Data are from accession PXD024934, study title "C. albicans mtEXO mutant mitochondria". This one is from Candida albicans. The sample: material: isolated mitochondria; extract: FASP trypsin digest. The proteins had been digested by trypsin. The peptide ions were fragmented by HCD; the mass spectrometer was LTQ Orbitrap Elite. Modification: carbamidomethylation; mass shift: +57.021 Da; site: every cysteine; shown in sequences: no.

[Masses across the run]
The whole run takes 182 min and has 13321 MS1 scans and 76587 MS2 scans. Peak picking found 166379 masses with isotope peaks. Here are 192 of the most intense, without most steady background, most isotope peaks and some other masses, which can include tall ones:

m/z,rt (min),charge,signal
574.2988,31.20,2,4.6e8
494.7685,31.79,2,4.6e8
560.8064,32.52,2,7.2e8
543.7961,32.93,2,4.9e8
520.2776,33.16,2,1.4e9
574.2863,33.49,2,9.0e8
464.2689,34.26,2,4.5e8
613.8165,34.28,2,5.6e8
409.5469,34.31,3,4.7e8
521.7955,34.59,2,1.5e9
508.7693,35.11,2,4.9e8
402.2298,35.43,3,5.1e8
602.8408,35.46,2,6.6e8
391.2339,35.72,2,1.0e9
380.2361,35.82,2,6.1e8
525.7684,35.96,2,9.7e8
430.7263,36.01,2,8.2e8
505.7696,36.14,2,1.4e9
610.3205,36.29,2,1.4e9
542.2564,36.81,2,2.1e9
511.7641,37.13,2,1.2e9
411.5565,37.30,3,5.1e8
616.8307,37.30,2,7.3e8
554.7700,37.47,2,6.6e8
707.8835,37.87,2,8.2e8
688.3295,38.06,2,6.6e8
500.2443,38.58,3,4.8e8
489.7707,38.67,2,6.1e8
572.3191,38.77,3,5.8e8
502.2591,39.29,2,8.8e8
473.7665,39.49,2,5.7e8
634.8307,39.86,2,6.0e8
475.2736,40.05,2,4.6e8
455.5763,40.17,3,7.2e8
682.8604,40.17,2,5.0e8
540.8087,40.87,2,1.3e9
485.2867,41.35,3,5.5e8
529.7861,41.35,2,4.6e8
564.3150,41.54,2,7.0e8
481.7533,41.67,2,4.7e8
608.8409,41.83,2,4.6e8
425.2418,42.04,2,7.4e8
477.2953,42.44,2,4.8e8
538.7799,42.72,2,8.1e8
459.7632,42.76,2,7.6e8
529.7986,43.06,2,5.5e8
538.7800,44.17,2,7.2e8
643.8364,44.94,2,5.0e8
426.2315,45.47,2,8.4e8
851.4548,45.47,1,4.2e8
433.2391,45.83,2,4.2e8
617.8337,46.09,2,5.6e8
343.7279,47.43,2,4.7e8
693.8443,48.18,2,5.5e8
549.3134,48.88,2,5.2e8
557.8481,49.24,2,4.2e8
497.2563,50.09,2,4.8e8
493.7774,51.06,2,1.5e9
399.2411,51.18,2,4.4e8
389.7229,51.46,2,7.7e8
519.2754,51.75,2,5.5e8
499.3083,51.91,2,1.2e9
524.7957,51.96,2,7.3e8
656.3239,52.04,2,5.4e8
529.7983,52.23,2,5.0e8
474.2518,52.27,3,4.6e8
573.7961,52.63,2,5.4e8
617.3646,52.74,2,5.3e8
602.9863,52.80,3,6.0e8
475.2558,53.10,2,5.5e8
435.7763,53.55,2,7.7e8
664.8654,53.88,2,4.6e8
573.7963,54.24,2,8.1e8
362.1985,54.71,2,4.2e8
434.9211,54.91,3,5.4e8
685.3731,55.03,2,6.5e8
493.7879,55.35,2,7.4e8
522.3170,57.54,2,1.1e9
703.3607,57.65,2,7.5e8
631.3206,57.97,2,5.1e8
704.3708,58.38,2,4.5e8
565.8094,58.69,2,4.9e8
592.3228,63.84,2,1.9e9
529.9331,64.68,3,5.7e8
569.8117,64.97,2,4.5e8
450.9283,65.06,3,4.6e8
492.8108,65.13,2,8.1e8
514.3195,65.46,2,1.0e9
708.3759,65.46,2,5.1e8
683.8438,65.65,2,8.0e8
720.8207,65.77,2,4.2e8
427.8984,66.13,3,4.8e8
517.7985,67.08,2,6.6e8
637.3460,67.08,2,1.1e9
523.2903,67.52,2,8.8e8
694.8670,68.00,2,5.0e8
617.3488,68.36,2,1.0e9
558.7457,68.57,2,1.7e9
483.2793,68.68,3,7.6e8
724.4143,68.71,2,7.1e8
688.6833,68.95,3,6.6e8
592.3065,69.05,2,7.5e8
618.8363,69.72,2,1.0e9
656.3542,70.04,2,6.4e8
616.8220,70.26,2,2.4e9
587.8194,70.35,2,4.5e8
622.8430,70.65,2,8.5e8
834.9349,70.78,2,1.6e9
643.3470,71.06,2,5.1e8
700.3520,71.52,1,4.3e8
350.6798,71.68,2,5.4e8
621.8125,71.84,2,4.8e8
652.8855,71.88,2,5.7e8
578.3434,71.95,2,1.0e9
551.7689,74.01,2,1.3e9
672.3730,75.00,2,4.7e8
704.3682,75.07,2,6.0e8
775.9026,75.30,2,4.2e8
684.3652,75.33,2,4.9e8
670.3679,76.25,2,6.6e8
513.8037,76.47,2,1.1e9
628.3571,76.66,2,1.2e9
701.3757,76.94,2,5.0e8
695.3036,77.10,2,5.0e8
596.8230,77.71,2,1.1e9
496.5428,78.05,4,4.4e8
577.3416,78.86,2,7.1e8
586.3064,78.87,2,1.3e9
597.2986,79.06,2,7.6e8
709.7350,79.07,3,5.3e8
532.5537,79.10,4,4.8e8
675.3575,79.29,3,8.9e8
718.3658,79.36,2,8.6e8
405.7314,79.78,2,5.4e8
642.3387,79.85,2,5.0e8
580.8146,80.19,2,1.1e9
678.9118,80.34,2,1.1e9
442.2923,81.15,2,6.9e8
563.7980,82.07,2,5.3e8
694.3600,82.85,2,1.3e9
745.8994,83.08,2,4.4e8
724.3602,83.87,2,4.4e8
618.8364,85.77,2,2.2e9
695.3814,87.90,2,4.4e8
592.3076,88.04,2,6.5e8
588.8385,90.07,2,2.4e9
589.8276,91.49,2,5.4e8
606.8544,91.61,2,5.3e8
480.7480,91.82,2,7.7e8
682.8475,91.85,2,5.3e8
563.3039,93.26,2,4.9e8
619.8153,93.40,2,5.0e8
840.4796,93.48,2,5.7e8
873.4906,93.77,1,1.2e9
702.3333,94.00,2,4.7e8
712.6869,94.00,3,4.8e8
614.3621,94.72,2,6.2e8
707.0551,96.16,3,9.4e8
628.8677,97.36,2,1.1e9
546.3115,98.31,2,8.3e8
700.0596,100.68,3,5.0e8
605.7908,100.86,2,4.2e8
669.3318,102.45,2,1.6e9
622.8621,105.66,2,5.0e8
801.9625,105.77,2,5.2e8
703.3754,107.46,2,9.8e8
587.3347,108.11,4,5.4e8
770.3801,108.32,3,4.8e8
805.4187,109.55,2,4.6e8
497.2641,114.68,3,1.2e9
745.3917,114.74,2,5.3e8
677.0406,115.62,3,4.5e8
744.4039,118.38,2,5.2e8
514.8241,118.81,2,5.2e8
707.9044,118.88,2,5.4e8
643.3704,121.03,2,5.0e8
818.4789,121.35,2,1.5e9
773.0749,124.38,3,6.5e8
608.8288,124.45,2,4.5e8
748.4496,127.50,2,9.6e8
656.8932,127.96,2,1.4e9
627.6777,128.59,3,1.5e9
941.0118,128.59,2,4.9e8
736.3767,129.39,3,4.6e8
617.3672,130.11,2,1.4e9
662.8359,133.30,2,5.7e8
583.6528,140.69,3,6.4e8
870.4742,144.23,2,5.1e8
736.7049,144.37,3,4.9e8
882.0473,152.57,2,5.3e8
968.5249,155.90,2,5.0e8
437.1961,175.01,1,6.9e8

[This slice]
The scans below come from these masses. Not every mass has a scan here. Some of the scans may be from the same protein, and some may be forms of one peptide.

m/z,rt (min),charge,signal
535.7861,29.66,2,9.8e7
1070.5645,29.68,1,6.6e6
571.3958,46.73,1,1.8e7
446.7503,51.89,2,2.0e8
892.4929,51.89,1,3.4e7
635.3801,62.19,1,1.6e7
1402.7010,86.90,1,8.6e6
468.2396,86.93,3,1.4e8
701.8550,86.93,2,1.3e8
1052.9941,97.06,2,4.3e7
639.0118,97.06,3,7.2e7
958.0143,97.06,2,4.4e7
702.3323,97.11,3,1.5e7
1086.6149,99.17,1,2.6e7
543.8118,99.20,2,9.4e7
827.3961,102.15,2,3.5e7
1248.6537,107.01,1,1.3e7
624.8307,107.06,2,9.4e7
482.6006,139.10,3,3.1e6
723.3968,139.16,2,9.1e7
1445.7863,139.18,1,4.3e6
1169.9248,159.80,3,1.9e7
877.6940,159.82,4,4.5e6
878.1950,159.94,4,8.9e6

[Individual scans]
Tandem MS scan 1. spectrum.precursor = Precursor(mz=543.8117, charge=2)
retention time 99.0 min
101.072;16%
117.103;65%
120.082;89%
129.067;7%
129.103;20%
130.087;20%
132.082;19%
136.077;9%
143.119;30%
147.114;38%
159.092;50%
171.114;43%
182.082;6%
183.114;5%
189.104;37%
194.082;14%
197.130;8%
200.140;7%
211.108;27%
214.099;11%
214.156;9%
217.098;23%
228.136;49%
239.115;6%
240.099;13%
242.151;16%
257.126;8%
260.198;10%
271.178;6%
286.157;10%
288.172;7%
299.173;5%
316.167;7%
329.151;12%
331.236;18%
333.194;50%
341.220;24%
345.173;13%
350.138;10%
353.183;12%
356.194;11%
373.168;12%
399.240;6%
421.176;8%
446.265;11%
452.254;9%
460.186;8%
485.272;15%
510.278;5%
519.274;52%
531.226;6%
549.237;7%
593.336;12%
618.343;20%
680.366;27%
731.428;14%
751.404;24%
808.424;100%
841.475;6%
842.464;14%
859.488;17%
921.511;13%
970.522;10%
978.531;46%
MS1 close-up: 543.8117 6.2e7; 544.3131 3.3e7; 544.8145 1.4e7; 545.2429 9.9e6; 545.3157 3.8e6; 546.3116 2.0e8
Sequence: VQQLVWWK (prob. 99%)
Source protein: NAD-dependent epimerase/dehydratase domain-containing protein (CAALFM_C301610WA, A0A1D8PJA6)
Peak identities:
101.072;16% <imm(Q)>
117.103;65% <n/a>
120.082;89% <n/a>
129.067;7% <n/a>
129.103;20% <y1-H2O+>
130.087;20% <y1-NH3+>
132.082;19% <n/a>
136.077;9% <n/a>
143.119;30% <n/a>
147.114;38% <y1+>
159.092;50% <imm(W)>
171.114;43% <n/a>
182.082;6% <n/a>
183.114;5% <n/a>
189.104;37% <n/a>
194.082;14% <n/a>
197.130;8% <n/a>
200.140;7% <a2+>
211.108;27% <b2-NH3+>
214.099;11% <n/a>
214.156;9% <n/a>
217.098;23% <n/a>
228.136;49% <b2+>
239.115;6% <n/a>
240.099;13% <n/a>
242.151;16% <n/a>
257.126;8% <n/a>
260.198;10% <n/a>
271.178;6% <n/a>
286.157;10% <n/a>
288.172;7% <n/a>
299.173;5% <n/a>
316.167;7% <y2-NH3+>
329.151;12% <n/a>
331.236;18% <n/a>
333.194;50% <y2+>
341.220;24% <internal QLV>
345.173;13% <n/a>
350.138;10% <n/a>
353.183;12% <n/a>
356.194;11% <b3+>
373.168;12% <n/a>
399.240;6% <internal LVW>
421.176;8% <n/a>
446.265;11% <n/a>
452.254;9% <b4-NH3+>
460.186;8% <n/a>
485.272;15% <n/a>
510.278;5% <n/a>
519.274;52% <y3+>
531.226;6% <n/a>
549.237;7% <n/a>
593.336;12% <n/a>
618.343;20% <y4+>
680.366;27% <n/a>
731.428;14% <y5+>
751.404;24% <n/a>
808.424;100% <n/a>
841.475;6% <n/a>
842.464;14% <y6-NH3+>
859.488;17% <y6+>
921.511;13% <n/a>
970.522;10% <y7-NH3+>
978.531;46% <n/a>

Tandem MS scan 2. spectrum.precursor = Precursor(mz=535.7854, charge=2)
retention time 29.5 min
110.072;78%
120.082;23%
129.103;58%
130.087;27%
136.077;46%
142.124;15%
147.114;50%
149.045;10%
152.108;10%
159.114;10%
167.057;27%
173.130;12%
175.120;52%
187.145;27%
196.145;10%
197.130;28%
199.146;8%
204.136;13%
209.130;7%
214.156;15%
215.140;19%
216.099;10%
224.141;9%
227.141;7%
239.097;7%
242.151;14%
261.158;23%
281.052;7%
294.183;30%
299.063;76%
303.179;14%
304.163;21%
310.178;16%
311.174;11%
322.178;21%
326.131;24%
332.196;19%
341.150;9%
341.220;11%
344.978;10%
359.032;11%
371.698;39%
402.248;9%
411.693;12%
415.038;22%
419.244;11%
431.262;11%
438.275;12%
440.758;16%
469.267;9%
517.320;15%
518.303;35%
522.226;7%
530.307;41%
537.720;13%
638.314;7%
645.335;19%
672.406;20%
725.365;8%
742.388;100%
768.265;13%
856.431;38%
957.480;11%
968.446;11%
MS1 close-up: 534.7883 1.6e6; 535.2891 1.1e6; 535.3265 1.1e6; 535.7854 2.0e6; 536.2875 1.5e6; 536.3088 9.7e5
Sequence: LTNPDQVQR (prob. 99%)
Source protein: NAD-dependent epimerase/dehydratase domain-containing protein (CAALFM_C301610WA, A0A1D8PJA6)
Peak identities:
110.072;78% <n/a>
120.082;23% <n/a>
129.103;58% <n/a>
130.087;27% <n/a>
136.077;46% <n/a>
142.124;15% <n/a>
147.114;50% <n/a>
149.045;10% <n/a>
152.108;10% <n/a>
159.114;10% <n/a>
167.057;27% <n/a>
173.130;12% <n/a>
175.120;52% <y1+>
187.145;27% <a2+>
196.145;10% <n/a>
197.130;28% <b2-H2O+>
199.146;8% <n/a>
204.136;13% <n/a>
209.130;7% <n/a>
214.156;15% <n/a>
215.140;19% <b2+>
216.099;10% <n/a>
224.141;9% <n/a>
227.141;7% <n/a>
239.097;7% <n/a>
242.151;14% <n/a>
261.158;23% <n/a>
281.052;7% <n/a>
294.183;30% <n/a>
299.063;76% <n/a>
303.179;14% <y2+>
304.163;21% <n/a>
310.178;16% <n/a>
311.174;11% <b3-H2O+>
322.178;21% <n/a>
326.131;24% <n/a>
332.196;19% <n/a>
341.150;9% <internal PDQ>
341.220;11% <n/a>
344.978;10% <n/a>
359.032;11% <n/a>
371.698;39% <y6++>
402.248;9% <y3+>
411.693;12% <n/a>
415.038;22% <n/a>
419.244;11% <n/a>
431.262;11% <n/a>
438.275;12% <n/a>
440.758;16% <n/a>
469.267;9% <n/a>
517.320;15% <n/a>
518.303;35% <n/a>
522.226;7% <n/a>
530.307;41% <y4+>
537.720;13% <n/a>
638.314;7% <n/a>
645.335;19% <y5+>
672.406;20% <n/a>
725.365;8% <y6-NH3+>
742.388;100% <y6+>
768.265;13% <n/a>
856.431;38% <y7+>
957.480;11% <y8+>
968.446;11% <n/a>

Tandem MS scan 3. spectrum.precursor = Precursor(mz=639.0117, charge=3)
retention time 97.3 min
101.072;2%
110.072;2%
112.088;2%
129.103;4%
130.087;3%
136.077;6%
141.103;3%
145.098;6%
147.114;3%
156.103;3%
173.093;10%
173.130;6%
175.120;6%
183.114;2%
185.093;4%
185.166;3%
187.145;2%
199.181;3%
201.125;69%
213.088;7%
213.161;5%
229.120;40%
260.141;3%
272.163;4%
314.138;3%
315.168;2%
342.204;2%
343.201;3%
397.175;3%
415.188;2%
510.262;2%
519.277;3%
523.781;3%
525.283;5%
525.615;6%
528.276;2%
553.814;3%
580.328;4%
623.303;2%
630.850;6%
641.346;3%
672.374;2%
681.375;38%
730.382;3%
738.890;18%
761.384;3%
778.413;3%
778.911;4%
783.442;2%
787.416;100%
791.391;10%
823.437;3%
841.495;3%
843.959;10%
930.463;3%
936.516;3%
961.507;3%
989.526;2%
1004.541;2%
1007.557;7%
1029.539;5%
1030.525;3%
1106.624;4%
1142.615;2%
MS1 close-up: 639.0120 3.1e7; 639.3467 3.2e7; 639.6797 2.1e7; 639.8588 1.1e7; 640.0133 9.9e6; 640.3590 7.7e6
Sequence: DIIPDTTIVRPAPMYGR (prob. 99%)
Source protein: NAD-dependent epimerase/dehydratase domain-containing protein (CAALFM_C301610WA, A0A1D8PJA6)
Peak identities:
101.072;2% <n/a>
110.072;2% <n/a>
112.088;2% <imm(R-NH3)>
129.103;4% <n/a>
130.087;3% <n/a>
136.077;6% <imm(Y)>
141.103;3% <n/a>
145.098;6% <n/a>
147.114;3% <n/a>
156.103;3% <n/a>
173.093;10% <n/a>
173.130;6% <n/a>
175.120;6% <y1+>
183.114;2% <n/a>
185.093;4% <internal PD-CO>
185.166;3% <internal IV-CO>
187.145;2% <n/a>
199.181;3% <n/a>
201.125;69% <a2+>
213.088;7% <internal PD>
213.161;5% <internal IV>
229.120;40% <b2+>
260.141;3% <n/a>
272.163;4% <n/a>
314.138;3% <internal PDT>
315.168;2% <n/a>
342.204;2% <b3+>
343.201;3% <n/a>
397.175;3% <n/a>
415.188;2% <internal PDTT>
510.262;2% <n/a>
519.277;3% <n/a>
523.781;3% <y9++>
525.283;5% <y14+++>
525.615;6% <y14+++ isotope>
528.276;2% <n/a>
553.814;3% <b10-H2O++>
580.328;4% <y10++>
623.303;2% <y5+>
630.850;6% <y11++>
641.346;3% <n/a>
672.374;2% <y12-H2O++>
681.375;38% <y12++>
730.382;3% <y13-NH3++>
738.890;18% <y13++>
761.384;3% <n/a>
778.413;3% <y14-H2O++>
778.911;4% <y14-H2O++ isotope>
783.442;2% <n/a>
787.416;100% <y14++>
791.391;10% <y7+>
823.437;3% <n/a>
841.495;3% <n/a>
843.959;10% <y15++>
930.463;3% <y8-NH3+>
936.516;3% <n/a>
961.507;3% <n/a>
989.526;2% <n/a>
1004.541;2% <n/a>
1007.557;7% <n/a>
1029.539;5% <y9-NH3+>
1030.525;3% <n/a>
1106.624;4% <b10-H2O+>
1142.615;2% <y10-NH3+>

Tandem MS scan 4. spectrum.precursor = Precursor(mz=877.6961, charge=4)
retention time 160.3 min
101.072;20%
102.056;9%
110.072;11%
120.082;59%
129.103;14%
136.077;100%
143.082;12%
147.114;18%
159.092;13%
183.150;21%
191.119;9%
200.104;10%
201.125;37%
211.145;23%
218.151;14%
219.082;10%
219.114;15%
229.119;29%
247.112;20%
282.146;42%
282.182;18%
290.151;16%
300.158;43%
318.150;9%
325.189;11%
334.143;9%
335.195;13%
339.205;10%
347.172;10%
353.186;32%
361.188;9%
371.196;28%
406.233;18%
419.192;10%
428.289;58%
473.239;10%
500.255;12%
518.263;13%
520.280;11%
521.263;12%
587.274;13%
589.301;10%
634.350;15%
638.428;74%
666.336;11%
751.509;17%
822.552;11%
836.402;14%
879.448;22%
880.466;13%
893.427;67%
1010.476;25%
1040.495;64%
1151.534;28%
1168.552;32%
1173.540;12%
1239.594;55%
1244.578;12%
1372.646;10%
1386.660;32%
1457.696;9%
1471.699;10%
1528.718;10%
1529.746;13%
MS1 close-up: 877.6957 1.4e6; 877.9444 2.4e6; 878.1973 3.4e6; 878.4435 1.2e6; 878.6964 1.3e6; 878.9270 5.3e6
Sequence: NMIHGITENYAQVGPWSYQFADYAIPLPLAK (prob. 90%)
Source protein: NAD-dependent epimerase/dehydratase domain-containing protein (CAALFM_C301610WA, A0A1D8PJA6)
Peak identities:
101.072;20% <imm(Q)>
102.056;9% <imm(E)>
110.072;11% <imm(H)>
120.082;59% <imm(F)>
129.103;14% <y1-H2O+>
136.077;100% <imm(Y)>
143.082;12% <n/a>
147.114;18% <y1+>
159.092;13% <imm(W)>
183.150;21% <n/a>
191.119;9% <n/a>
200.104;10% <n/a>
201.125;37% <y2-NH3+>
211.145;23% <n/a>
218.151;14% <y2+>
219.082;10% <n/a>
219.114;15% <n/a>
229.119;29% <n/a>
247.112;20% <n/a>
282.146;42% <n/a>
282.182;18% <internal AIP>
290.151;16% <n/a>
300.158;43% <n/a>
318.150;9% <n/a>
325.189;11% <n/a>
334.143;9% <internal FAD>
335.195;13% <n/a>
339.205;10% <n/a>
347.172;10% <internal QFA>
353.186;32% <n/a>
361.188;9% <n/a>
371.196;28% <n/a>
406.233;18% <n/a>
419.192;10% <n/a>
428.289;58% <y4+>
473.239;10% <n/a>
500.255;12% <n/a>
518.263;13% <n/a>
520.280;11% <n/a>
521.263;12% <n/a>
587.274;13% <b10++>
589.301;10% <n/a>
634.350;15% <n/a>
638.428;74% <y6+>
666.336;11% <b6+>
751.509;17% <y7+>
822.552;11% <y8+>
836.402;14% <n/a>
879.448;22% <n/a>
880.466;13% <n/a>
893.427;67% <n/a>
1010.476;25% <b9+>
1040.495;64% <n/a>
1151.534;28% <n/a>
1168.552;32% <n/a>
1173.540;12% <b10+>
1239.594;55% <n/a>
1244.578;12% <b11+>
1372.646;10% <b12+>
1386.660;32% <n/a>
1457.696;9% <n/a>
1471.699;10% <b13+>
1528.718;10% <b14+>
1529.746;13% <n/a>

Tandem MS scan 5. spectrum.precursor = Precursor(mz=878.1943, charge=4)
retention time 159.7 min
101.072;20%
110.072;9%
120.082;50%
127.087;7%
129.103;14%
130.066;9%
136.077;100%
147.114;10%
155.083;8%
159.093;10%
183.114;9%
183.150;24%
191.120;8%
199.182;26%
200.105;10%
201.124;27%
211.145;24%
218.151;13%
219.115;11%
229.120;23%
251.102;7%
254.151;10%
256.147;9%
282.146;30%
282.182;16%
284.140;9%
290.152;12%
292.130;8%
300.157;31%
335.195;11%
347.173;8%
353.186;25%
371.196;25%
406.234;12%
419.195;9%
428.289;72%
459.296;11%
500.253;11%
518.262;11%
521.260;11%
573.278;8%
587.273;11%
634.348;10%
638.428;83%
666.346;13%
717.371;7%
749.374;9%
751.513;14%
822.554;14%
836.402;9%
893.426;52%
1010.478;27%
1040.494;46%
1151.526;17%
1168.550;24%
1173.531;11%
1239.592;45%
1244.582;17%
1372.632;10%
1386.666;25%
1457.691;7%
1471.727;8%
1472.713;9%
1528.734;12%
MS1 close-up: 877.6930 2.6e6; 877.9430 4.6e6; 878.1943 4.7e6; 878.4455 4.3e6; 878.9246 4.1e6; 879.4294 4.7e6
Sequence: NMIHGITENYAQVGPWSYQFADYAIPLPLAK isolated at M+2 (prob. 80%) or NMIHGITENYAQVGPWSYQ[Deamidated]FADYAIPLPLAK isolated at M+1 (prob. 10%)
Source protein: NAD-dependent epimerase/dehydratase domain-containing protein (CAALFM_C301610WA, A0A1D8PJA6)
Peak identities for the first candidate:
101.072;20% <imm(Q)>
110.072;9% <imm(H)>
120.082;50% <imm(F)>
127.087;7% <internal GP-CO>
129.103;14% <y1-H2O+>
130.066;9% <n/a>
136.077;100% <imm(Y)>
147.114;10% <y1+>
155.083;8% <internal GP>
159.093;10% <imm(W)>
183.114;9% <n/a>
183.150;24% <internal IP-CO>
191.120;8% <internal FA-CO>
199.182;26% <n/a>
200.105;10% <internal AQ>
201.124;27% <y2-NH3+>
211.145;24% <internal IP>
218.151;13% <y2+>
219.115;11% <internal FA>
229.120;23% <n/a>
251.102;7% <internal SY>
254.151;10% <internal VGP>
256.147;9% <internal PW-CO>
282.146;30% <n/a>
282.182;16% <internal AIP>
284.140;9% <internal PW>
290.152;12% <n/a>
292.130;8% <internal YQ>
300.157;31% <n/a>
335.195;11% <n/a>
347.173;8% <internal QFA>
353.186;25% <n/a>
371.196;25% <n/a>
406.234;12% <n/a>
419.195;9% <n/a>
428.289;72% <y4+>
459.296;11% <n/a>
500.253;11% <n/a>
518.262;11% <n/a>
521.260;11% <n/a>
573.278;8% <n/a>
587.273;11% <b10++>
634.348;10% <n/a>
638.428;83% <y6+>
666.346;13% <b6+>
717.371;7% <n/a>
749.374;9% <b7-H2O+>
751.513;14% <y7+>
822.554;14% <y8+>
836.402;9% <n/a>
893.426;52% <n/a>
1010.478;27% <b9+>
1040.494;46% <n/a>
1151.526;17% <n/a>
1168.550;24% <n/a>
1173.531;11% <n/a>
1239.592;45% <n/a>
1244.582;17% <b11+>
1372.632;10% <b12+>
1386.666;25% <n/a>
1457.691;7% <n/a>
1471.727;8% <n/a>
1472.713;9% <n/a>
1528.734;12% <b14+>

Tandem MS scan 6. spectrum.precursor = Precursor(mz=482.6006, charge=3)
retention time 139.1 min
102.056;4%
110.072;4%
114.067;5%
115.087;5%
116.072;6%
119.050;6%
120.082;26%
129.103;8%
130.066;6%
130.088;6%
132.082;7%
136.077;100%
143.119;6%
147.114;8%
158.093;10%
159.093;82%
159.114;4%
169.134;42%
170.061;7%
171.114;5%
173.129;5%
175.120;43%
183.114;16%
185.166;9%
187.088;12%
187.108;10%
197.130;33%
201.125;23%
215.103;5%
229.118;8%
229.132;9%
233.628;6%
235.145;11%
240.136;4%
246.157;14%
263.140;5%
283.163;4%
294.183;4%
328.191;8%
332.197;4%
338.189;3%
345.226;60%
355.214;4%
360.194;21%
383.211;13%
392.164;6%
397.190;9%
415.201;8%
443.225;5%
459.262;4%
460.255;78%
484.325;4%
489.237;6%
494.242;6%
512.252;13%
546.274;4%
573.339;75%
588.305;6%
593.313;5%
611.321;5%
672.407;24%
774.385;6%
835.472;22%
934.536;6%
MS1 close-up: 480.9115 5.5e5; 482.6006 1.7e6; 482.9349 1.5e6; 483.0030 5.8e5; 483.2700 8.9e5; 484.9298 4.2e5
Sequence: EVWPVYVLDVAR (prob. 99%)
Source protein: NAD-dependent epimerase/dehydratase domain-containing protein (CAALFM_C301610WA, A0A1D8PJA6)
Peak identities:
102.056;4% <a1+>
110.072;4% <n/a>
114.067;5% <n/a>
115.087;5% <n/a>
116.072;6% <n/a>
119.050;6% <n/a>
120.082;26% <n/a>
129.103;8% <n/a>
130.066;6% <n/a>
130.088;6% <n/a>
132.082;7% <n/a>
136.077;100% <imm(Y)>
143.119;6% <internal VA-CO>
147.114;8% <n/a>
158.093;10% <y1-NH3+>
159.093;82% <imm(W)>
159.114;4% <n/a>
169.134;42% <internal PV-CO>
170.061;7% <n/a>
171.114;5% <internal VA>
173.129;5% <n/a>
175.120;43% <y1+>
183.114;16% <n/a>
185.166;9% <n/a>
187.088;12% <n/a>
187.108;10% <internal DV-CO>
197.130;33% <internal PV>
201.125;23% <a2+>
215.103;5% <internal DV>
229.118;8% <b2+>
229.132;9% <y2-NH3+>
233.628;6% <n/a>
235.145;11% <internal VY-CO>
240.136;4% <n/a>
246.157;14% <y2+>
263.140;5% <internal VY>
283.163;4% <n/a>
294.183;4% <n/a>
328.191;8% <y6-NH3++>
332.197;4% <n/a>
338.189;3% <n/a>
345.226;60% <y3+>
355.214;4% <n/a>
360.194;21% <internal PVY>
383.211;13% <internal VWP>
392.164;6% <n/a>
397.190;9% <b3-H2O+>
415.201;8% <b3+>
443.225;5% <y4-NH3+>
459.262;4% <y8-NH3++>
460.255;78% <y4+>
484.325;4% <n/a>
489.237;6% <n/a>
494.242;6% <b4-H2O+>
512.252;13% <b4+>
546.274;4% <internal WPVY>
573.339;75% <y5+>
588.305;6% <n/a>
593.313;5% <b5-H2O+>
611.321;5% <b5+>
672.407;24% <y6+>
774.385;6% <b6+>
835.472;22% <y7+>
934.536;6% <y8+>

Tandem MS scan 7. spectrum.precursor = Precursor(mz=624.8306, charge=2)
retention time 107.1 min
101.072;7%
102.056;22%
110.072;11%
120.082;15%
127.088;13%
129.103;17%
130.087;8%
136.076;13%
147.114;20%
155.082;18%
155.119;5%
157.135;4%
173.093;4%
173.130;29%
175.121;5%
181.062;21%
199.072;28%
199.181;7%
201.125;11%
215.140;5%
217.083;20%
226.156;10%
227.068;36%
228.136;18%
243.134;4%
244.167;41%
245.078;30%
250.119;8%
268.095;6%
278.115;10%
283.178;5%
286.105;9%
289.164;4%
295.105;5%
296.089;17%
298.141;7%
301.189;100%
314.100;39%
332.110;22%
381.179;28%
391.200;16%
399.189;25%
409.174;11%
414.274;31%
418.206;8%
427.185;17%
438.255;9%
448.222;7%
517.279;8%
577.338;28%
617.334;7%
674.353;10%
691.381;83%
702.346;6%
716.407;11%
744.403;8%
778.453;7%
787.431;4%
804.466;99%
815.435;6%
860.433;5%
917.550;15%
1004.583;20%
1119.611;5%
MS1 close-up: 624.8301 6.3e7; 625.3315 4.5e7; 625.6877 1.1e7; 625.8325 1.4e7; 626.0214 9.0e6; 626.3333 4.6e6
Sequence: EDSLLNYLGPK (prob. 99%)
Source protein: NAD-dependent epimerase/dehydratase domain-containing protein (CAALFM_C301610WA, A0A1D8PJA6)
Peak identities:
101.072;7% <n/a>
102.056;22% <a1+>
110.072;11% <n/a>
120.082;15% <n/a>
127.088;13% <internal GP-CO>
129.103;17% <y1-H2O+>
130.087;8% <y1-NH3+>
136.076;13% <imm(Y)>
147.114;20% <y1+>
155.082;18% <internal GP>
155.119;5% <n/a>
157.135;4% <n/a>
173.093;4% <n/a>
173.130;29% <internal SL-CO>
175.121;5% <n/a>
181.062;21% <n/a>
199.072;28% <n/a>
199.181;7% <n/a>
201.125;11% <internal SL>
215.140;5% <n/a>
217.083;20% <a2+>
226.156;10% <y2-H2O+>
227.068;36% <b2-H2O+>
228.136;18% <internal LN>
243.134;4% <n/a>
244.167;41% <y2+>
245.078;30% <b2+>
250.119;8% <internal NY-CO>
268.095;6% <n/a>
278.115;10% <internal NY>
283.178;5% <y3-H2O+>
286.105;9% <n/a>
289.164;4% <n/a>
295.105;5% <n/a>
296.089;17% <n/a>
298.141;7% <n/a>
301.189;100% <y3+>
314.100;39% <b3-H2O+>
332.110;22% <b3+>
381.179;28% <n/a>
391.200;16% <internal LNY>
399.189;25% <n/a>
409.174;11% <n/a>
414.274;31% <y4+>
418.206;8% <n/a>
427.185;17% <b4-H2O+>
438.255;9% <n/a>
448.222;7% <internal NYLG>
517.279;8% <n/a>
577.338;28% <y5+>
617.334;7% <n/a>
674.353;10% <y6-NH3+>
691.381;83% <y6+>
702.346;6% <n/a>
716.407;11% <n/a>
744.403;8% <n/a>
778.453;7% <n/a>
787.431;4% <n/a>
804.466;99% <y7+>
815.435;6% <n/a>
860.433;5% <n/a>
917.550;15% <y8+>
1004.583;20% <y9+>
1119.611;5% <y10+>

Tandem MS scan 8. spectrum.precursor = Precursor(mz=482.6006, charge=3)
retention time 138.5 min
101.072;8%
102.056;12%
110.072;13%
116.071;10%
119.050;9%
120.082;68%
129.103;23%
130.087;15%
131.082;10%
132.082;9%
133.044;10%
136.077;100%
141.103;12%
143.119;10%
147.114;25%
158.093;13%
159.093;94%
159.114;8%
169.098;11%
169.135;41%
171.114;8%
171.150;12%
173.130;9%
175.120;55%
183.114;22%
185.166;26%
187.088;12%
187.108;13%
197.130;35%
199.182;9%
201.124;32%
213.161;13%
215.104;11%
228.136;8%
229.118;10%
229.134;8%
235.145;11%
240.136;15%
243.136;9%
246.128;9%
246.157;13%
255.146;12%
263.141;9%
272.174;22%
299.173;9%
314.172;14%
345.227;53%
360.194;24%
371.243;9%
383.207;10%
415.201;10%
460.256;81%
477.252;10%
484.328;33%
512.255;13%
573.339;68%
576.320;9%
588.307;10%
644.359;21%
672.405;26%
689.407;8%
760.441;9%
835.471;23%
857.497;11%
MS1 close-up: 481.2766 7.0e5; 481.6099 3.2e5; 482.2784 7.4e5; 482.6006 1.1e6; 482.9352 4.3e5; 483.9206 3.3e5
The same precursor as scan 6. The peaks in common include that scan's b4+, y1+, y2+, y3+, y4+, y5+, y6+ and y7+.
Sequence: EVWPVYVLDVAR (prob. 99%)
Source protein: NAD-dependent epimerase/dehydratase domain-containing protein (CAALFM_C301610WA, A0A1D8PJA6)
Peak identities:
101.072;8% <n/a>
102.056;12% <a1+>
110.072;13% <n/a>
116.071;10% <n/a>
119.050;9% <n/a>
120.082;68% <n/a>
129.103;23% <n/a>
130.087;15% <n/a>
131.082;10% <n/a>
132.082;9% <n/a>
133.044;10% <n/a>
136.077;100% <imm(Y)>
141.103;12% <n/a>
143.119;10% <internal VA-CO>
147.114;25% <n/a>
158.093;13% <y1-NH3+>
159.093;94% <imm(W)>
159.114;8% <n/a>
169.098;11% <n/a>
169.135;41% <internal PV-CO>
171.114;8% <internal VA>
171.150;12% <n/a>
173.130;9% <n/a>
175.120;55% <y1+>
183.114;22% <n/a>
185.166;26% <internal VL-CO>
187.088;12% <n/a>
187.108;13% <internal DV-CO>
197.130;35% <internal PV>
199.182;9% <n/a>
201.124;32% <a2+>
213.161;13% <internal VL>
215.104;11% <internal DV>
228.136;8% <n/a>
229.118;10% <b2+>
229.134;8% <y2-NH3+>
235.145;11% <internal VY-CO>
240.136;15% <n/a>
243.136;9% <n/a>
246.128;9% <n/a>
246.157;13% <y2+>
255.146;12% <n/a>
263.141;9% <internal VY>
272.174;22% <n/a>
299.173;9% <n/a>
314.172;14% <n/a>
345.227;53% <y3+>
360.194;24% <internal PVY>
371.243;9% <n/a>
383.207;10% <internal VWP>
415.201;10% <b3+>
460.256;81% <y4+>
477.252;10% <n/a>
484.328;33% <n/a>
512.255;13% <b4+>
573.339;68% <y5+>
576.320;9% <n/a>
588.307;10% <n/a>
644.359;21% <n/a>
672.405;26% <y6+>
689.407;8% <n/a>
760.441;9% <n/a>
835.471;23% <y7+>
857.497;11% <n/a>

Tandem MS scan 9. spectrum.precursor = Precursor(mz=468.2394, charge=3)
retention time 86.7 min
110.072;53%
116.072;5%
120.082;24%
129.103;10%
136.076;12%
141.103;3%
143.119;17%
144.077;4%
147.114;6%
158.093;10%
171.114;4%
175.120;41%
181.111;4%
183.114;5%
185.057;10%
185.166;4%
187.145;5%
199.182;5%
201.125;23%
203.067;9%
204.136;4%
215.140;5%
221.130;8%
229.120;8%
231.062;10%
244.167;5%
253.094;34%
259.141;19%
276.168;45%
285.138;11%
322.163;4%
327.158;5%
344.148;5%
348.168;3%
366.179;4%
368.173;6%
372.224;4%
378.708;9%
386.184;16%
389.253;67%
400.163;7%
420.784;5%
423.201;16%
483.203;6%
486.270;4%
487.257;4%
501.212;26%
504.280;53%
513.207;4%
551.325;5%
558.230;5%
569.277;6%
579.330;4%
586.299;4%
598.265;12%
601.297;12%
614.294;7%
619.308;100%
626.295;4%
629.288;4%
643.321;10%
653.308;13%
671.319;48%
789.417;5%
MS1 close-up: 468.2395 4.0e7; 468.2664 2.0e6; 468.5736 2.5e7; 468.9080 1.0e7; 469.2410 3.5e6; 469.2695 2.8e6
Sequence: TFHDLGIDDLTR (prob. 99%)
Source protein: NAD-dependent epimerase/dehydratase domain-containing protein (CAALFM_C301610WA, A0A1D8PJA6)
Peak identities:
110.072;53% <imm(H)>
116.072;5% <n/a>
120.082;24% <imm(F)>
129.103;10% <n/a>
136.076;12% <n/a>
141.103;3% <n/a>
143.119;17% <internal LG-CO>
144.077;4% <n/a>
147.114;6% <n/a>
158.093;10% <y1-NH3+>
171.114;4% <internal LG>
175.120;41% <y1+>
181.111;4% <n/a>
183.114;5% <n/a>
185.057;10% <n/a>
185.166;4% <n/a>
187.145;5% <internal LT-CO>
199.182;5% <n/a>
201.125;23% <internal DL-CO>
203.067;9% <internal DD-CO>
204.136;4% <n/a>
215.140;5% <internal LT>
221.130;8% <a2+>
229.120;8% <internal DL>
231.062;10% <internal DD>
244.167;5% <n/a>
253.094;34% <internal HD>
259.141;19% <y2-NH3+>
276.168;45% <y2+>
285.138;11% <internal FH>
322.163;4% <n/a>
327.158;5% <b6-H2O++>
344.148;5% <internal IDD>
348.168;3% <n/a>
366.179;4% <internal HDL>
368.173;6% <b3-H2O+>
372.224;4% <y3-NH3+>
378.708;9% <n/a>
386.184;16% <b3+>
389.253;67% <y3+>
400.163;7% <internal FHD>
420.784;5% <n/a>
423.201;16% <internal HDLG>
483.203;6% <b4-H2O+>
486.270;4% <y4-H2O+>
487.257;4% <y4-NH3+>
501.212;26% <b4+>
504.280;53% <y4+>
513.207;4% <n/a>
551.325;5% <n/a>
558.230;5% <n/a>
569.277;6% <n/a>
579.330;4% <n/a>
586.299;4% <a5+>
598.265;12% <n/a>
601.297;12% <y5-H2O+>
614.294;7% <b5+>
619.308;100% <y5+>
626.295;4% <n/a>
629.288;4% <n/a>
643.321;10% <a6+>
653.308;13% <b6-H2O+>
671.319;48% <b6+>
789.417;5% <y7+>

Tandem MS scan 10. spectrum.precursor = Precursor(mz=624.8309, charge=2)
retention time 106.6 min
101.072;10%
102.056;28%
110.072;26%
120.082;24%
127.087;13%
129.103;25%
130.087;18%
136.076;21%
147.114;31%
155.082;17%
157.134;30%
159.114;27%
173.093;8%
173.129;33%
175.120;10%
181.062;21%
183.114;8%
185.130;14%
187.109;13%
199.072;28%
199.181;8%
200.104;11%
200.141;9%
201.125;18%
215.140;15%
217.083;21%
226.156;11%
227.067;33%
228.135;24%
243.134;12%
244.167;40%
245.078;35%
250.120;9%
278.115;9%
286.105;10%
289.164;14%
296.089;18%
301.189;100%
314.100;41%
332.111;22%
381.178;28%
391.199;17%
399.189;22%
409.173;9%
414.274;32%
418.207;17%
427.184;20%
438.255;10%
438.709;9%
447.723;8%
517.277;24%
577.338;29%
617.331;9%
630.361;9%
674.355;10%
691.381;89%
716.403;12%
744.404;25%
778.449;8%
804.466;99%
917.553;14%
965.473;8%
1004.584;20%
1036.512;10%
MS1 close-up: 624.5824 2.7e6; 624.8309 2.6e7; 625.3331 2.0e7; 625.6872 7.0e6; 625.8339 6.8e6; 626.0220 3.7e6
The same precursor as scan 7. Shared peaks include that scan's y2+, y3+, y4+, y5+, y6+, y7+, y8+ and y9+.
Sequence: EDSLLNYLGPK (prob. 99%)
Source protein: NAD-dependent epimerase/dehydratase domain-containing protein (CAALFM_C301610WA, A0A1D8PJA6)
Peak identities:
101.072;10% <n/a>
102.056;28% <a1+>
110.072;26% <n/a>
120.082;24% <n/a>
127.087;13% <internal GP-CO>
129.103;25% <y1-H2O+>
130.087;18% <y1-NH3+>
136.076;21% <imm(Y)>
147.114;31% <y1+>
155.082;17% <internal GP>
157.134;30% <n/a>
159.114;27% <n/a>
173.093;8% <n/a>
173.129;33% <internal SL-CO>
175.120;10% <n/a>
181.062;21% <n/a>
183.114;8% <internal SL-H2O>
185.130;14% <n/a>
187.109;13% <n/a>
199.072;28% <n/a>
199.181;8% <n/a>
200.104;11% <n/a>
200.141;9% <internal LN-CO>
201.125;18% <internal SL>
215.140;15% <n/a>
217.083;21% <a2+>
226.156;11% <y2-H2O+>
227.067;33% <b2-H2O+>
228.135;24% <internal LN>
243.134;12% <n/a>
244.167;40% <y2+>
245.078;35% <b2+>
250.120;9% <internal NY-CO>
278.115;9% <internal NY>
286.105;10% <n/a>
289.164;14% <n/a>
296.089;18% <n/a>
301.189;100% <y3+>
314.100;41% <b3-H2O+>
332.111;22% <b3+>
381.178;28% <n/a>
391.199;17% <internal LNY>
399.189;22% <n/a>
409.173;9% <n/a>
414.274;32% <y4+>
418.207;17% <n/a>
427.184;20% <b4-H2O+>
438.255;10% <n/a>
438.709;9% <n/a>
447.723;8% <n/a>
517.277;24% <n/a>
577.338;29% <y5+>
617.331;9% <n/a>
630.361;9% <n/a>
674.355;10% <y6-NH3+>
691.381;89% <y6+>
716.403;12% <n/a>
744.404;25% <n/a>
778.449;8% <n/a>
804.466;99% <y7+>
917.553;14% <y8+>
965.473;8% <n/a>
1004.584;20% <y9+>
1036.512;10% <n/a>

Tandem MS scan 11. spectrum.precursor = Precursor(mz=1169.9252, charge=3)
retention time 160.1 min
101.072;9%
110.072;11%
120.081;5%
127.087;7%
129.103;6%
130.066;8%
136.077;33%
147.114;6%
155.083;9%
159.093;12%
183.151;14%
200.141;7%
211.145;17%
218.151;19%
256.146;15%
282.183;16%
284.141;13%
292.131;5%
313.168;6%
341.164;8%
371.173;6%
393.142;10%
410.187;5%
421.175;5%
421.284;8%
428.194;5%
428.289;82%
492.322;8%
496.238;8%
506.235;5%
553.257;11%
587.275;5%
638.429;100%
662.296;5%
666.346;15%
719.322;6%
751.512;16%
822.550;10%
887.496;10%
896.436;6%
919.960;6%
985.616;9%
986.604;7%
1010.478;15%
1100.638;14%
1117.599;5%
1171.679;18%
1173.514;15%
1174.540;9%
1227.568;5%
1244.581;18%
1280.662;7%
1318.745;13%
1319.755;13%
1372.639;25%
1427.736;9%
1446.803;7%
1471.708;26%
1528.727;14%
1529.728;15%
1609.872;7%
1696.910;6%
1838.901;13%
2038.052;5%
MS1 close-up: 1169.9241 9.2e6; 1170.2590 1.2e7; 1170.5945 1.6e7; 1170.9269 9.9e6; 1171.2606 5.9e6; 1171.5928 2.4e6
Same neutral mass as scan 4, in a different charge state and at about the same time. Recurring here: that scan's b13+, b14+, y1+, y2+, y4+, y6+, y7+ and y8+.
Sequence: NMIHGITENYAQVGPWSYQFADYAIPLPLAK (prob. 99%)
Source protein: NAD-dependent epimerase/dehydratase domain-containing protein (CAALFM_C301610WA, A0A1D8PJA6)
Peak identities:
101.072;9% <imm(Q)>
110.072;11% <imm(H)>
120.081;5% <imm(F)>
127.087;7% <internal GP-CO>
129.103;6% <y1-H2O+>
130.066;8% <n/a>
136.077;33% <imm(Y)>
147.114;6% <y1+>
155.083;9% <internal GP>
159.093;12% <imm(W)>
183.151;14% <internal IP-CO>
200.141;7% <y2-H2O+>
211.145;17% <internal IP>
218.151;19% <y2+>
256.146;15% <internal PW-CO>
282.183;16% <internal AIP>
284.141;13% <internal PW>
292.131;5% <internal YQ>
313.168;6% <n/a>
341.164;8% <b3-H2O+>
371.173;6% <internal PWS>
393.142;10% <n/a>
410.187;5% <n/a>
421.175;5% <internal ADYA>
421.284;8% <internal IPLP>
428.194;5% <internal GPWS>
428.289;82% <y4+>
492.322;8% <internal PLPLA>
496.238;8% <b4+>
506.235;5% <n/a>
553.257;11% <b5+>
587.275;5% <b10++>
638.429;100% <y6+>
662.296;5% <internal PWSYQ>
666.346;15% <b6+>
719.322;6% <n/a>
751.512;16% <y7+>
822.550;10% <y8+>
887.496;10% <n/a>
896.436;6% <b8+>
919.960;6% <n/a>
985.616;9% <y9+>
986.604;7% <n/a>
1010.478;15% <b9+>
1100.638;14% <y10+>
1117.599;5% <n/a>
1171.679;18% <y11+>
1173.514;15% <n/a>
1174.540;9% <n/a>
1227.568;5% <n/a>
1244.581;18% <b11+>
1280.662;7% <n/a>
1318.745;13% <y12+>
1319.755;13% <y12+ isotope>
1372.639;25% <b12+>
1427.736;9% <n/a>
1446.803;7% <y13+>
1471.708;26% <b13+>
1528.727;14% <b14+>
1529.728;15% <b14+ isotope>
1609.872;7% <y14+>
1696.910;6% <y15+>
1838.901;13% <n/a>
2038.052;5% <n/a>

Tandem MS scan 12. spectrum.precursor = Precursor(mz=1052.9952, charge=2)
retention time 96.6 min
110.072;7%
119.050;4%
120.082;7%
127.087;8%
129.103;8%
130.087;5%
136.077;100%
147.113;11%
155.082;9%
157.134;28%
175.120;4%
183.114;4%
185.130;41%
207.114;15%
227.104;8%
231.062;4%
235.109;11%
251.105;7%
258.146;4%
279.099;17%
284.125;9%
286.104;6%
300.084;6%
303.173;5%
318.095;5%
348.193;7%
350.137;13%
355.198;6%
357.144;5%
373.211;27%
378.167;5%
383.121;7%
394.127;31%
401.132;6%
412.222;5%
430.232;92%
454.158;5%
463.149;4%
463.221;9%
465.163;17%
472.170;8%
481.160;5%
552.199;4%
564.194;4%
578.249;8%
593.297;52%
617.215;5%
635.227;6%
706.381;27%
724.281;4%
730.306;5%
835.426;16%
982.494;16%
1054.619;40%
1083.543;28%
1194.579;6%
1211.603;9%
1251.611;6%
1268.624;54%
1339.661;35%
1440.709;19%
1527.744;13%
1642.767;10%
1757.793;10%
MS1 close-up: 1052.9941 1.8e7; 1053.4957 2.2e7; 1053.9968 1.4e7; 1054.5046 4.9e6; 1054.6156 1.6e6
Sequence: IAYDDSTAGQTFELYGPEK (prob. 99%)
Source protein: NAD-dependent epimerase/dehydratase domain-containing protein (CAALFM_C301610WA, A0A1D8PJA6)
Peak identities:
110.072;7% <n/a>
119.050;4% <n/a>
120.082;7% <imm(F)>
127.087;8% <internal GP-CO>
129.103;8% <y1-H2O+>
130.087;5% <y1-NH3+>
136.077;100% <imm(Y)>
147.113;11% <y1+>
155.082;9% <internal GP>
157.134;28% <a2+>
175.120;4% <n/a>
183.114;4% <n/a>
185.130;41% <b2+>
207.114;15% <internal AY-CO>
227.104;8% <internal PE>
231.062;4% <internal DD>
235.109;11% <internal AY>
251.105;7% <internal YD-CO>
258.146;4% <y2-H2O+>
279.099;17% <internal YD>
284.125;9% <internal GPE>
286.104;6% <n/a>
300.084;6% <internal DDS-H2O>
303.173;5% <n/a>
318.095;5% <internal DDS>
348.193;7% <b3+>
350.137;13% <internal AYD>
355.198;6% <y3-H2O+>
357.144;5% <n/a>
373.211;27% <y3+>
378.167;5% <internal TFE>
383.121;7% <n/a>
394.127;31% <internal YDD>
401.132;6% <n/a>
412.222;5% <y4-H2O+>
430.232;92% <y4+>
454.158;5% <n/a>
463.149;4% <n/a>
463.221;9% <b4+>
465.163;17% <internal AYDD>
472.170;8% <n/a>
481.160;5% <internal YDDS>
552.199;4% <n/a>
564.194;4% <n/a>
578.249;8% <b5+>
593.297;52% <y5+>
617.215;5% <n/a>
635.227;6% <n/a>
706.381;27% <y6+>
724.281;4% <n/a>
730.306;5% <n/a>
835.426;16% <y7+>
982.494;16% <y8+>
1054.619;40% <n/a>
1083.543;28% <y9+>
1194.579;6% <y10-NH3+>
1211.603;9% <y10+>
1251.611;6% <n/a>
1268.624;54% <y11+>
1339.661;35% <y12+>
1440.709;19% <y13+>
1527.744;13% <y14+>
1642.767;10% <y15+>
1757.793;10% <y16+>

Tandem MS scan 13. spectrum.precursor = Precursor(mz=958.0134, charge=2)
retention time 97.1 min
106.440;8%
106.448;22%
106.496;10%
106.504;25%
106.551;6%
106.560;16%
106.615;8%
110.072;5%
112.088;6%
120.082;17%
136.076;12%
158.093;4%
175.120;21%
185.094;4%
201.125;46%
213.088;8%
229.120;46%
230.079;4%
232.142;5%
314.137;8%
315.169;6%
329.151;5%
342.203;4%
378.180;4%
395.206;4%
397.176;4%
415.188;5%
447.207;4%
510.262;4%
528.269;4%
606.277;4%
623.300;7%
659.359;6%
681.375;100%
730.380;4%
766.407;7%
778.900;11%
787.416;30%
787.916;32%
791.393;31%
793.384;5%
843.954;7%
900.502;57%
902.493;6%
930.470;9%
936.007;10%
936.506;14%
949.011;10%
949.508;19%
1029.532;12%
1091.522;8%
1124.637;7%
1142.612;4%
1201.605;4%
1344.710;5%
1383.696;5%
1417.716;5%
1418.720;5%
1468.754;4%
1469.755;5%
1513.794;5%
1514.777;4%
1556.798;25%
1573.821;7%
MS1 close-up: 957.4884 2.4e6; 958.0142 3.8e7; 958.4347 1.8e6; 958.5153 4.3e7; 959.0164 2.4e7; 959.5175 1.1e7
The same neutral mass as scan 3, in a different charge state and at about the same time. Recurring here: that scan's b2+, b3+, y1+, y5+, y7+, y12++, y14++ and y15++.
Sequence: DIIPDTTIVRPAPMYGR (prob. 99%)
Source protein: NAD-dependent epimerase/dehydratase domain-containing protein (CAALFM_C301610WA, A0A1D8PJA6)
Peak identities:
106.440;8% <n/a>
106.448;22% <n/a>
106.496;10% <n/a>
106.504;25% <n/a>
106.551;6% <n/a>
106.560;16% <n/a>
106.615;8% <n/a>
110.072;5% <n/a>
112.088;6% <imm(R-NH3)>
120.082;17% <n/a>
136.076;12% <imm(Y)>
158.093;4% <y1-NH3+>
175.120;21% <y1+>
185.094;4% <internal PD-CO>
201.125;46% <a2+>
213.088;8% <internal PD>
229.120;46% <b2+>
230.079;4% <n/a>
232.142;5% <y2+>
314.137;8% <internal PDT>
315.169;6% <n/a>
329.151;5% <n/a>
342.203;4% <b3+>
378.180;4% <y3-NH3+>
395.206;4% <y3+>
397.176;4% <n/a>
415.188;5% <internal PDTT>
447.207;4% <n/a>
510.262;4% <n/a>
528.269;4% <internal PDTTI>
606.277;4% <y5-NH3+>
623.300;7% <y5+>
659.359;6% <n/a>
681.375;100% <y12++>
730.380;4% <y13-NH3++>
766.407;7% <n/a>
778.900;11% <y14-NH3++>
787.416;30% <y14++>
787.916;32% <y14++ isotope>
791.393;31% <y7+>
793.384;5% <n/a>
843.954;7% <y15++>
900.502;57% <y16++>
902.493;6% <n/a>
930.470;9% <y8-NH3+>
936.007;10% <n/a>
936.506;14% <n/a>
949.011;10% <prec-H2O++>
949.508;19% <prec-NH3++>
1029.532;12% <y9-NH3+>
1091.522;8% <n/a>
1124.637;7% <b10+>
1142.612;4% <y10-NH3+>
1201.605;4% <n/a>
1344.710;5% <y12-NH3+>
1383.696;5% <n/a>
1417.716;5% <n/a>
1418.720;5% <n/a>
1468.754;4% <n/a>
1469.755;5% <n/a>
1513.794;5% <n/a>
1514.777;4% <n/a>
1556.798;25% <y14-NH3+>
1573.821;7% <y14+>

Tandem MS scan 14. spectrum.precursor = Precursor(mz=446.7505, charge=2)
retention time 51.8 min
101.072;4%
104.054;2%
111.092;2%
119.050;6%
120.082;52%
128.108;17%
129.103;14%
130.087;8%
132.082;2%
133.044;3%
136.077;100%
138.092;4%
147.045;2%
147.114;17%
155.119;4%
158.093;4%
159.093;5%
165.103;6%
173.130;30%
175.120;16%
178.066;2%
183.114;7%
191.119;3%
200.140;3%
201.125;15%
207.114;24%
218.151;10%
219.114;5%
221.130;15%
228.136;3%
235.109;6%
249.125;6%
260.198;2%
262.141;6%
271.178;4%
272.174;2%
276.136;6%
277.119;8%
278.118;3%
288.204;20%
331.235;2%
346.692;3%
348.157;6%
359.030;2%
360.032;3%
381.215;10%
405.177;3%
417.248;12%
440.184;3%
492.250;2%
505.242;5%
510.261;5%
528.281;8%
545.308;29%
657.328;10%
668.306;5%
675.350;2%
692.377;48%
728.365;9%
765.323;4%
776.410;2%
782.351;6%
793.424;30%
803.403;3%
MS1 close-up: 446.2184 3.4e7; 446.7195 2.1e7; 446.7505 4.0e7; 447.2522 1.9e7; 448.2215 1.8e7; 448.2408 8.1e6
Sequence: VTFQEIR (prob. 99%)
Source protein: NAD-dependent epimerase/dehydratase domain-containing protein (CAALFM_C301610WA, A0A1D8PJA6)
Peak identities:
101.072;4% <imm(Q)>
104.054;2% <n/a>
111.092;2% <n/a>
119.050;6% <n/a>
120.082;52% <imm(F)>
128.108;17% <n/a>
129.103;14% <n/a>
130.087;8% <n/a>
132.082;2% <n/a>
133.044;3% <n/a>
136.077;100% <n/a>
138.092;4% <n/a>
147.045;2% <n/a>
147.114;17% <n/a>
155.119;4% <n/a>
158.093;4% <y1-NH3+>
159.093;5% <n/a>
165.103;6% <n/a>
173.130;30% <a2+>
175.120;16% <y1+>
178.066;2% <n/a>
183.114;7% <b2-H2O+>
191.119;3% <n/a>
200.140;3% <n/a>
201.125;15% <b2+>
207.114;24% <n/a>
218.151;10% <n/a>
219.114;5% <n/a>
221.130;15% <internal TF-CO>
228.136;3% <n/a>
235.109;6% <n/a>
249.125;6% <internal TF>
260.198;2% <n/a>
262.141;6% <n/a>
271.178;4% <y2-NH3+>
272.174;2% <n/a>
276.136;6% <internal FQ>
277.119;8% <n/a>
278.118;3% <n/a>
288.204;20% <y2+>
331.235;2% <n/a>
346.692;3% <y5++>
348.157;6% <n/a>
359.030;2% <n/a>
360.032;3% <n/a>
381.215;10% <n/a>
405.177;3% <internal FQE>
417.248;12% <y3+>
440.184;3% <n/a>
492.250;2% <n/a>
505.242;5% <n/a>
510.261;5% <n/a>
528.281;8% <y4-NH3+>
545.308;29% <y4+>
657.328;10% <n/a>
668.306;5% <n/a>
675.350;2% <y5-NH3+>
692.377;48% <y5+>
728.365;9% <n/a>
765.323;4% <n/a>
776.410;2% <n/a>
782.351;6% <n/a>
793.424;30% <y6+>
803.403;3% <n/a>
Probably mixed in: YAFEYAK (2+, m/z 446.22): y1+ (147.114), y2+ (218.151), b2+ (235.109), y3+ (381.215), y4+ (510.261), y5+ (657.328), y6+ (728.365)

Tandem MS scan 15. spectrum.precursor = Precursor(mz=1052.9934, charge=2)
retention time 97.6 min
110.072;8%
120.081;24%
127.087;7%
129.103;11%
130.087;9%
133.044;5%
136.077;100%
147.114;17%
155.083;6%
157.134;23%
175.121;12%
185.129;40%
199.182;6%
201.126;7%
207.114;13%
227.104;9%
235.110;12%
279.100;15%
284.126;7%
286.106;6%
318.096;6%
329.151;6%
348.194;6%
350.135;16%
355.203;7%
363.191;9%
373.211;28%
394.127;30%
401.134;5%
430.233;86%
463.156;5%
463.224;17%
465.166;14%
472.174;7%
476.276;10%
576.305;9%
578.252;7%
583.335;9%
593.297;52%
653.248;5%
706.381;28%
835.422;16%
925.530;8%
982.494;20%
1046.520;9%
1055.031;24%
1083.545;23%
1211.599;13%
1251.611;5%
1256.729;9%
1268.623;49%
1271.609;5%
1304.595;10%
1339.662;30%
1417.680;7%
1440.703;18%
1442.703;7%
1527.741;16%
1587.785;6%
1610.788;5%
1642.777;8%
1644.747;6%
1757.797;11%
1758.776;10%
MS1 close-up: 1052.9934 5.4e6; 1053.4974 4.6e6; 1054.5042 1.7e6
Same precursor as scan 12. Recurring here: scan 12's y9+, y10+, y11+, y12+, y13+, y14+, y15+ and y16+.
Sequence: IAYDDSTAGQTFELYGPEK (prob. 99%)
Source protein: NAD-dependent epimerase/dehydratase domain-containing protein (CAALFM_C301610WA, A0A1D8PJA6)
Peak identities:
110.072;8% <n/a>
120.081;24% <imm(F)>
127.087;7% <internal GP-CO>
129.103;11% <y1-H2O+>
130.087;9% <y1-NH3+>
133.044;5% <n/a>
136.077;100% <imm(Y)>
147.114;17% <y1+>
155.083;6% <internal GP>
157.134;23% <a2+>
175.121;12% <n/a>
185.129;40% <b2+>
199.182;6% <n/a>
201.126;7% <n/a>
207.114;13% <internal AY-CO>
227.104;9% <internal PE>
235.110;12% <internal AY>
279.100;15% <internal YD>
284.126;7% <internal GPE>
286.106;6% <n/a>
318.096;6% <internal DDS>
329.151;6% <n/a>
348.194;6% <b3+>
350.135;16% <internal AYD>
355.203;7% <y3-H2O+>
363.191;9% <n/a>
373.211;28% <y3+>
394.127;30% <internal YDD>
401.134;5% <n/a>
430.233;86% <y4+>
463.156;5% <n/a>
463.224;17% <b4+>
465.166;14% <internal AYDD>
472.174;7% <n/a>
476.276;10% <n/a>
576.305;9% <n/a>
578.252;7% <b5+>
583.335;9% <n/a>
593.297;52% <y5+>
653.248;5% <n/a>
706.381;28% <y6+>
835.422;16% <y7+>
925.530;8% <n/a>
982.494;20% <y8+>
1046.520;9% <n/a>
1055.031;24% <n/a>
1083.545;23% <y9+>
1211.599;13% <y10+>
1251.611;5% <n/a>
1256.729;9% <n/a>
1268.623;49% <y11+>
1271.609;5% <n/a>
1304.595;10% <n/a>
1339.662;30% <y12+>
1417.680;7% <n/a>
1440.703;18% <y13+>
1442.703;7% <n/a>
1527.741;16% <y14+>
1587.785;6% <n/a>
1610.788;5% <n/a>
1642.777;8% <y15+>
1644.747;6% <n/a>
1757.797;11% <y16+>
1758.776;10% <n/a>

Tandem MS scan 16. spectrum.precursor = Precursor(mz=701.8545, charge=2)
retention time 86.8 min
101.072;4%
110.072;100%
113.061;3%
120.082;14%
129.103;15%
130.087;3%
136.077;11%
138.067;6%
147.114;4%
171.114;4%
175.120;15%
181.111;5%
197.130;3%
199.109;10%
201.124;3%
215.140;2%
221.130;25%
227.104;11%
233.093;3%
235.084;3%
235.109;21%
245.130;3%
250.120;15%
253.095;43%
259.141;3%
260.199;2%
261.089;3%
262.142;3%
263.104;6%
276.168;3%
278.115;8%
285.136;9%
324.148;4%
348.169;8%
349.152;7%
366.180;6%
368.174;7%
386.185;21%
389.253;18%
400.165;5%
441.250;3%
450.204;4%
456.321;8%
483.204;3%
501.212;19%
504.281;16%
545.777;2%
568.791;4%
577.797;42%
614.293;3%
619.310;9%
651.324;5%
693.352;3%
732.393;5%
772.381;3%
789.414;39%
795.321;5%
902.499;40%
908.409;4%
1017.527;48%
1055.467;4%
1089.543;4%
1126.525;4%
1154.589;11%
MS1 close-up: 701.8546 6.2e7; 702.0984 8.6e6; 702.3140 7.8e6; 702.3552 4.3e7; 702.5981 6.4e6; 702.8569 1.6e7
Same neutral mass as scan 9, at another charge and at about the same time. Shared peaks include that scan's b4+, b5+, y1+, y2+, y3+, y4+, y5+ and y7+.
Sequence: TFHDLGIDDLTR (prob. 99%)
Source protein: NAD-dependent epimerase/dehydratase domain-containing protein (CAALFM_C301610WA, A0A1D8PJA6)
Peak identities:
101.072;4% <n/a>
110.072;100% <imm(H)>
113.061;3% <n/a>
120.082;14% <imm(F)>
129.103;15% <n/a>
130.087;3% <n/a>
136.077;11% <n/a>
138.067;6% <n/a>
147.114;4% <n/a>
171.114;4% <internal LG>
175.120;15% <y1+>
181.111;5% <n/a>
197.130;3% <internal LT-H2O>
199.109;10% <n/a>
201.124;3% <n/a>
215.140;2% <internal LT>
221.130;25% <a2+>
227.104;11% <n/a>
233.093;3% <n/a>
235.084;3% <n/a>
235.109;21% <n/a>
245.130;3% <n/a>
250.120;15% <n/a>
253.095;43% <internal HD>
259.141;3% <y2-NH3+>
260.199;2% <n/a>
261.089;3% <n/a>
262.142;3% <n/a>
263.104;6% <n/a>
276.168;3% <y2+>
278.115;8% <n/a>
285.136;9% <internal FH>
324.148;4% <n/a>
348.169;8% <n/a>
349.152;7% <n/a>
366.180;6% <internal HDL>
368.174;7% <b3-H2O+>
386.185;21% <b3+>
389.253;18% <y3+>
400.165;5% <internal FHD>
441.250;3% <n/a>
450.204;4% <n/a>
456.321;8% <n/a>
483.204;3% <b4-H2O+>
501.212;19% <b4+>
504.281;16% <y4+>
545.777;2% <n/a>
568.791;4% <y10-H2O++>
577.797;42% <y10++>
614.293;3% <b5+>
619.310;9% <y5+>
651.324;5% <n/a>
693.352;3% <n/a>
732.393;5% <y6+>
772.381;3% <y7-NH3+>
789.414;39% <y7+>
795.321;5% <n/a>
902.499;40% <y8+>
908.409;4% <n/a>
1017.527;48% <y9+>
1055.467;4% <n/a>
1089.543;4% <n/a>
1126.525;4% <n/a>
1154.589;11% <y10+>

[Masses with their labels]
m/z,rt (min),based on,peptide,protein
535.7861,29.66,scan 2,LTNPDQVQR,NAD-dependent epimerase/dehydratase domain-containing protein (A0A1D8PJA6)
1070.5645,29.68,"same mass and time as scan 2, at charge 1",LTNPDQVQR,NAD-dependent epimerase/dehydratase domain-containing protein (A0A1D8PJA6)
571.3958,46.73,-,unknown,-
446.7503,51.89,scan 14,VTFQEIR,NAD-dependent epimerase/dehydratase domain-containing protein (A0A1D8PJA6)
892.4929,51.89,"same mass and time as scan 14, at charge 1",VTFQEIR,NAD-dependent epimerase/dehydratase domain-containing protein (A0A1D8PJA6)
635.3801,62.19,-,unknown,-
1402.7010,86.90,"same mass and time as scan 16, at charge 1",TFHDLGIDDLTR,NAD-dependent epimerase/dehydratase domain-containing protein (A0A1D8PJA6)
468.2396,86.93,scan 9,TFHDLGIDDLTR,NAD-dependent epimerase/dehydratase domain-containing protein (A0A1D8PJA6)
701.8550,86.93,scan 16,TFHDLGIDDLTR,NAD-dependent epimerase/dehydratase domain-containing protein (A0A1D8PJA6)
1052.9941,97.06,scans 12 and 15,IAYDDSTAGQTFELYGPEK,NAD-dependent epimerase/dehydratase domain-containing protein (A0A1D8PJA6)
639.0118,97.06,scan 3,DIIPDTTIVRPAPMYGR,NAD-dependent epimerase/dehydratase domain-containing protein (A0A1D8PJA6)
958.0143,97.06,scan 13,DIIPDTTIVRPAPMYGR,NAD-dependent epimerase/dehydratase domain-containing protein (A0A1D8PJA6)
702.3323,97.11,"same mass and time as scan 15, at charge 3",IAYDDSTAGQTFELYGPEK,NAD-dependent epimerase/dehydratase domain-containing protein (A0A1D8PJA6)
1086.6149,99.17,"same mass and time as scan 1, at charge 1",VQQLVWWK,NAD-dependent epimerase/dehydratase domain-containing protein (A0A1D8PJA6)
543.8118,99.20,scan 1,VQQLVWWK,NAD-dependent epimerase/dehydratase domain-containing protein (A0A1D8PJA6)
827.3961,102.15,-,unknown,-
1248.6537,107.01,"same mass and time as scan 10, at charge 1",EDSLLNYLGPK,NAD-dependent epimerase/dehydratase domain-containing protein (A0A1D8PJA6)
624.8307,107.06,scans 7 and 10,EDSLLNYLGPK,NAD-dependent epimerase/dehydratase domain-containing protein (A0A1D8PJA6)
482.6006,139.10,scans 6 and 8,EVWPVYVLDVAR,NAD-dependent epimerase/dehydratase domain-containing protein (A0A1D8PJA6)
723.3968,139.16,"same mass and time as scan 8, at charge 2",EVWPVYVLDVAR,NAD-dependent epimerase/dehydratase domain-containing protein (A0A1D8PJA6)
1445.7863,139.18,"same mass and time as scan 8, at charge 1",EVWPVYVLDVAR,NAD-dependent epimerase/dehydratase domain-containing protein (A0A1D8PJA6)
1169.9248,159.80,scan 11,NMIHGITENYAQVGPWSYQFADYAIPLPLAK,NAD-dependent epimerase/dehydratase domain-containing protein (A0A1D8PJA6)
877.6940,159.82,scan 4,NMIHGITENYAQVGPWSYQFADYAIPLPLAK,NAD-dependent epimerase/dehydratase domain-containing protein (A0A1D8PJA6)
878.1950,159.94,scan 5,NMIHGITENYAQVGPWSYQFADYAIPLPLAK isolated at M+2 (uncertain),NAD-dependent epimerase/dehydratase domain-containing protein (A0A1D8PJA6)

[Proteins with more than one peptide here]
- Scans 1, 2, 3, 4, 5, 6, 7, 8, 9, 10, 11, 12, 13, 14, 15 and 16: 9 peptides of NAD-dependent epimerase/dehydratase domain-containing protein (CAALFM_C301610WA, A0A1D8PJA6). These scans cover residues 191-218, 230-241, 246-302, 307-323 and 336-347 of its 386 residues.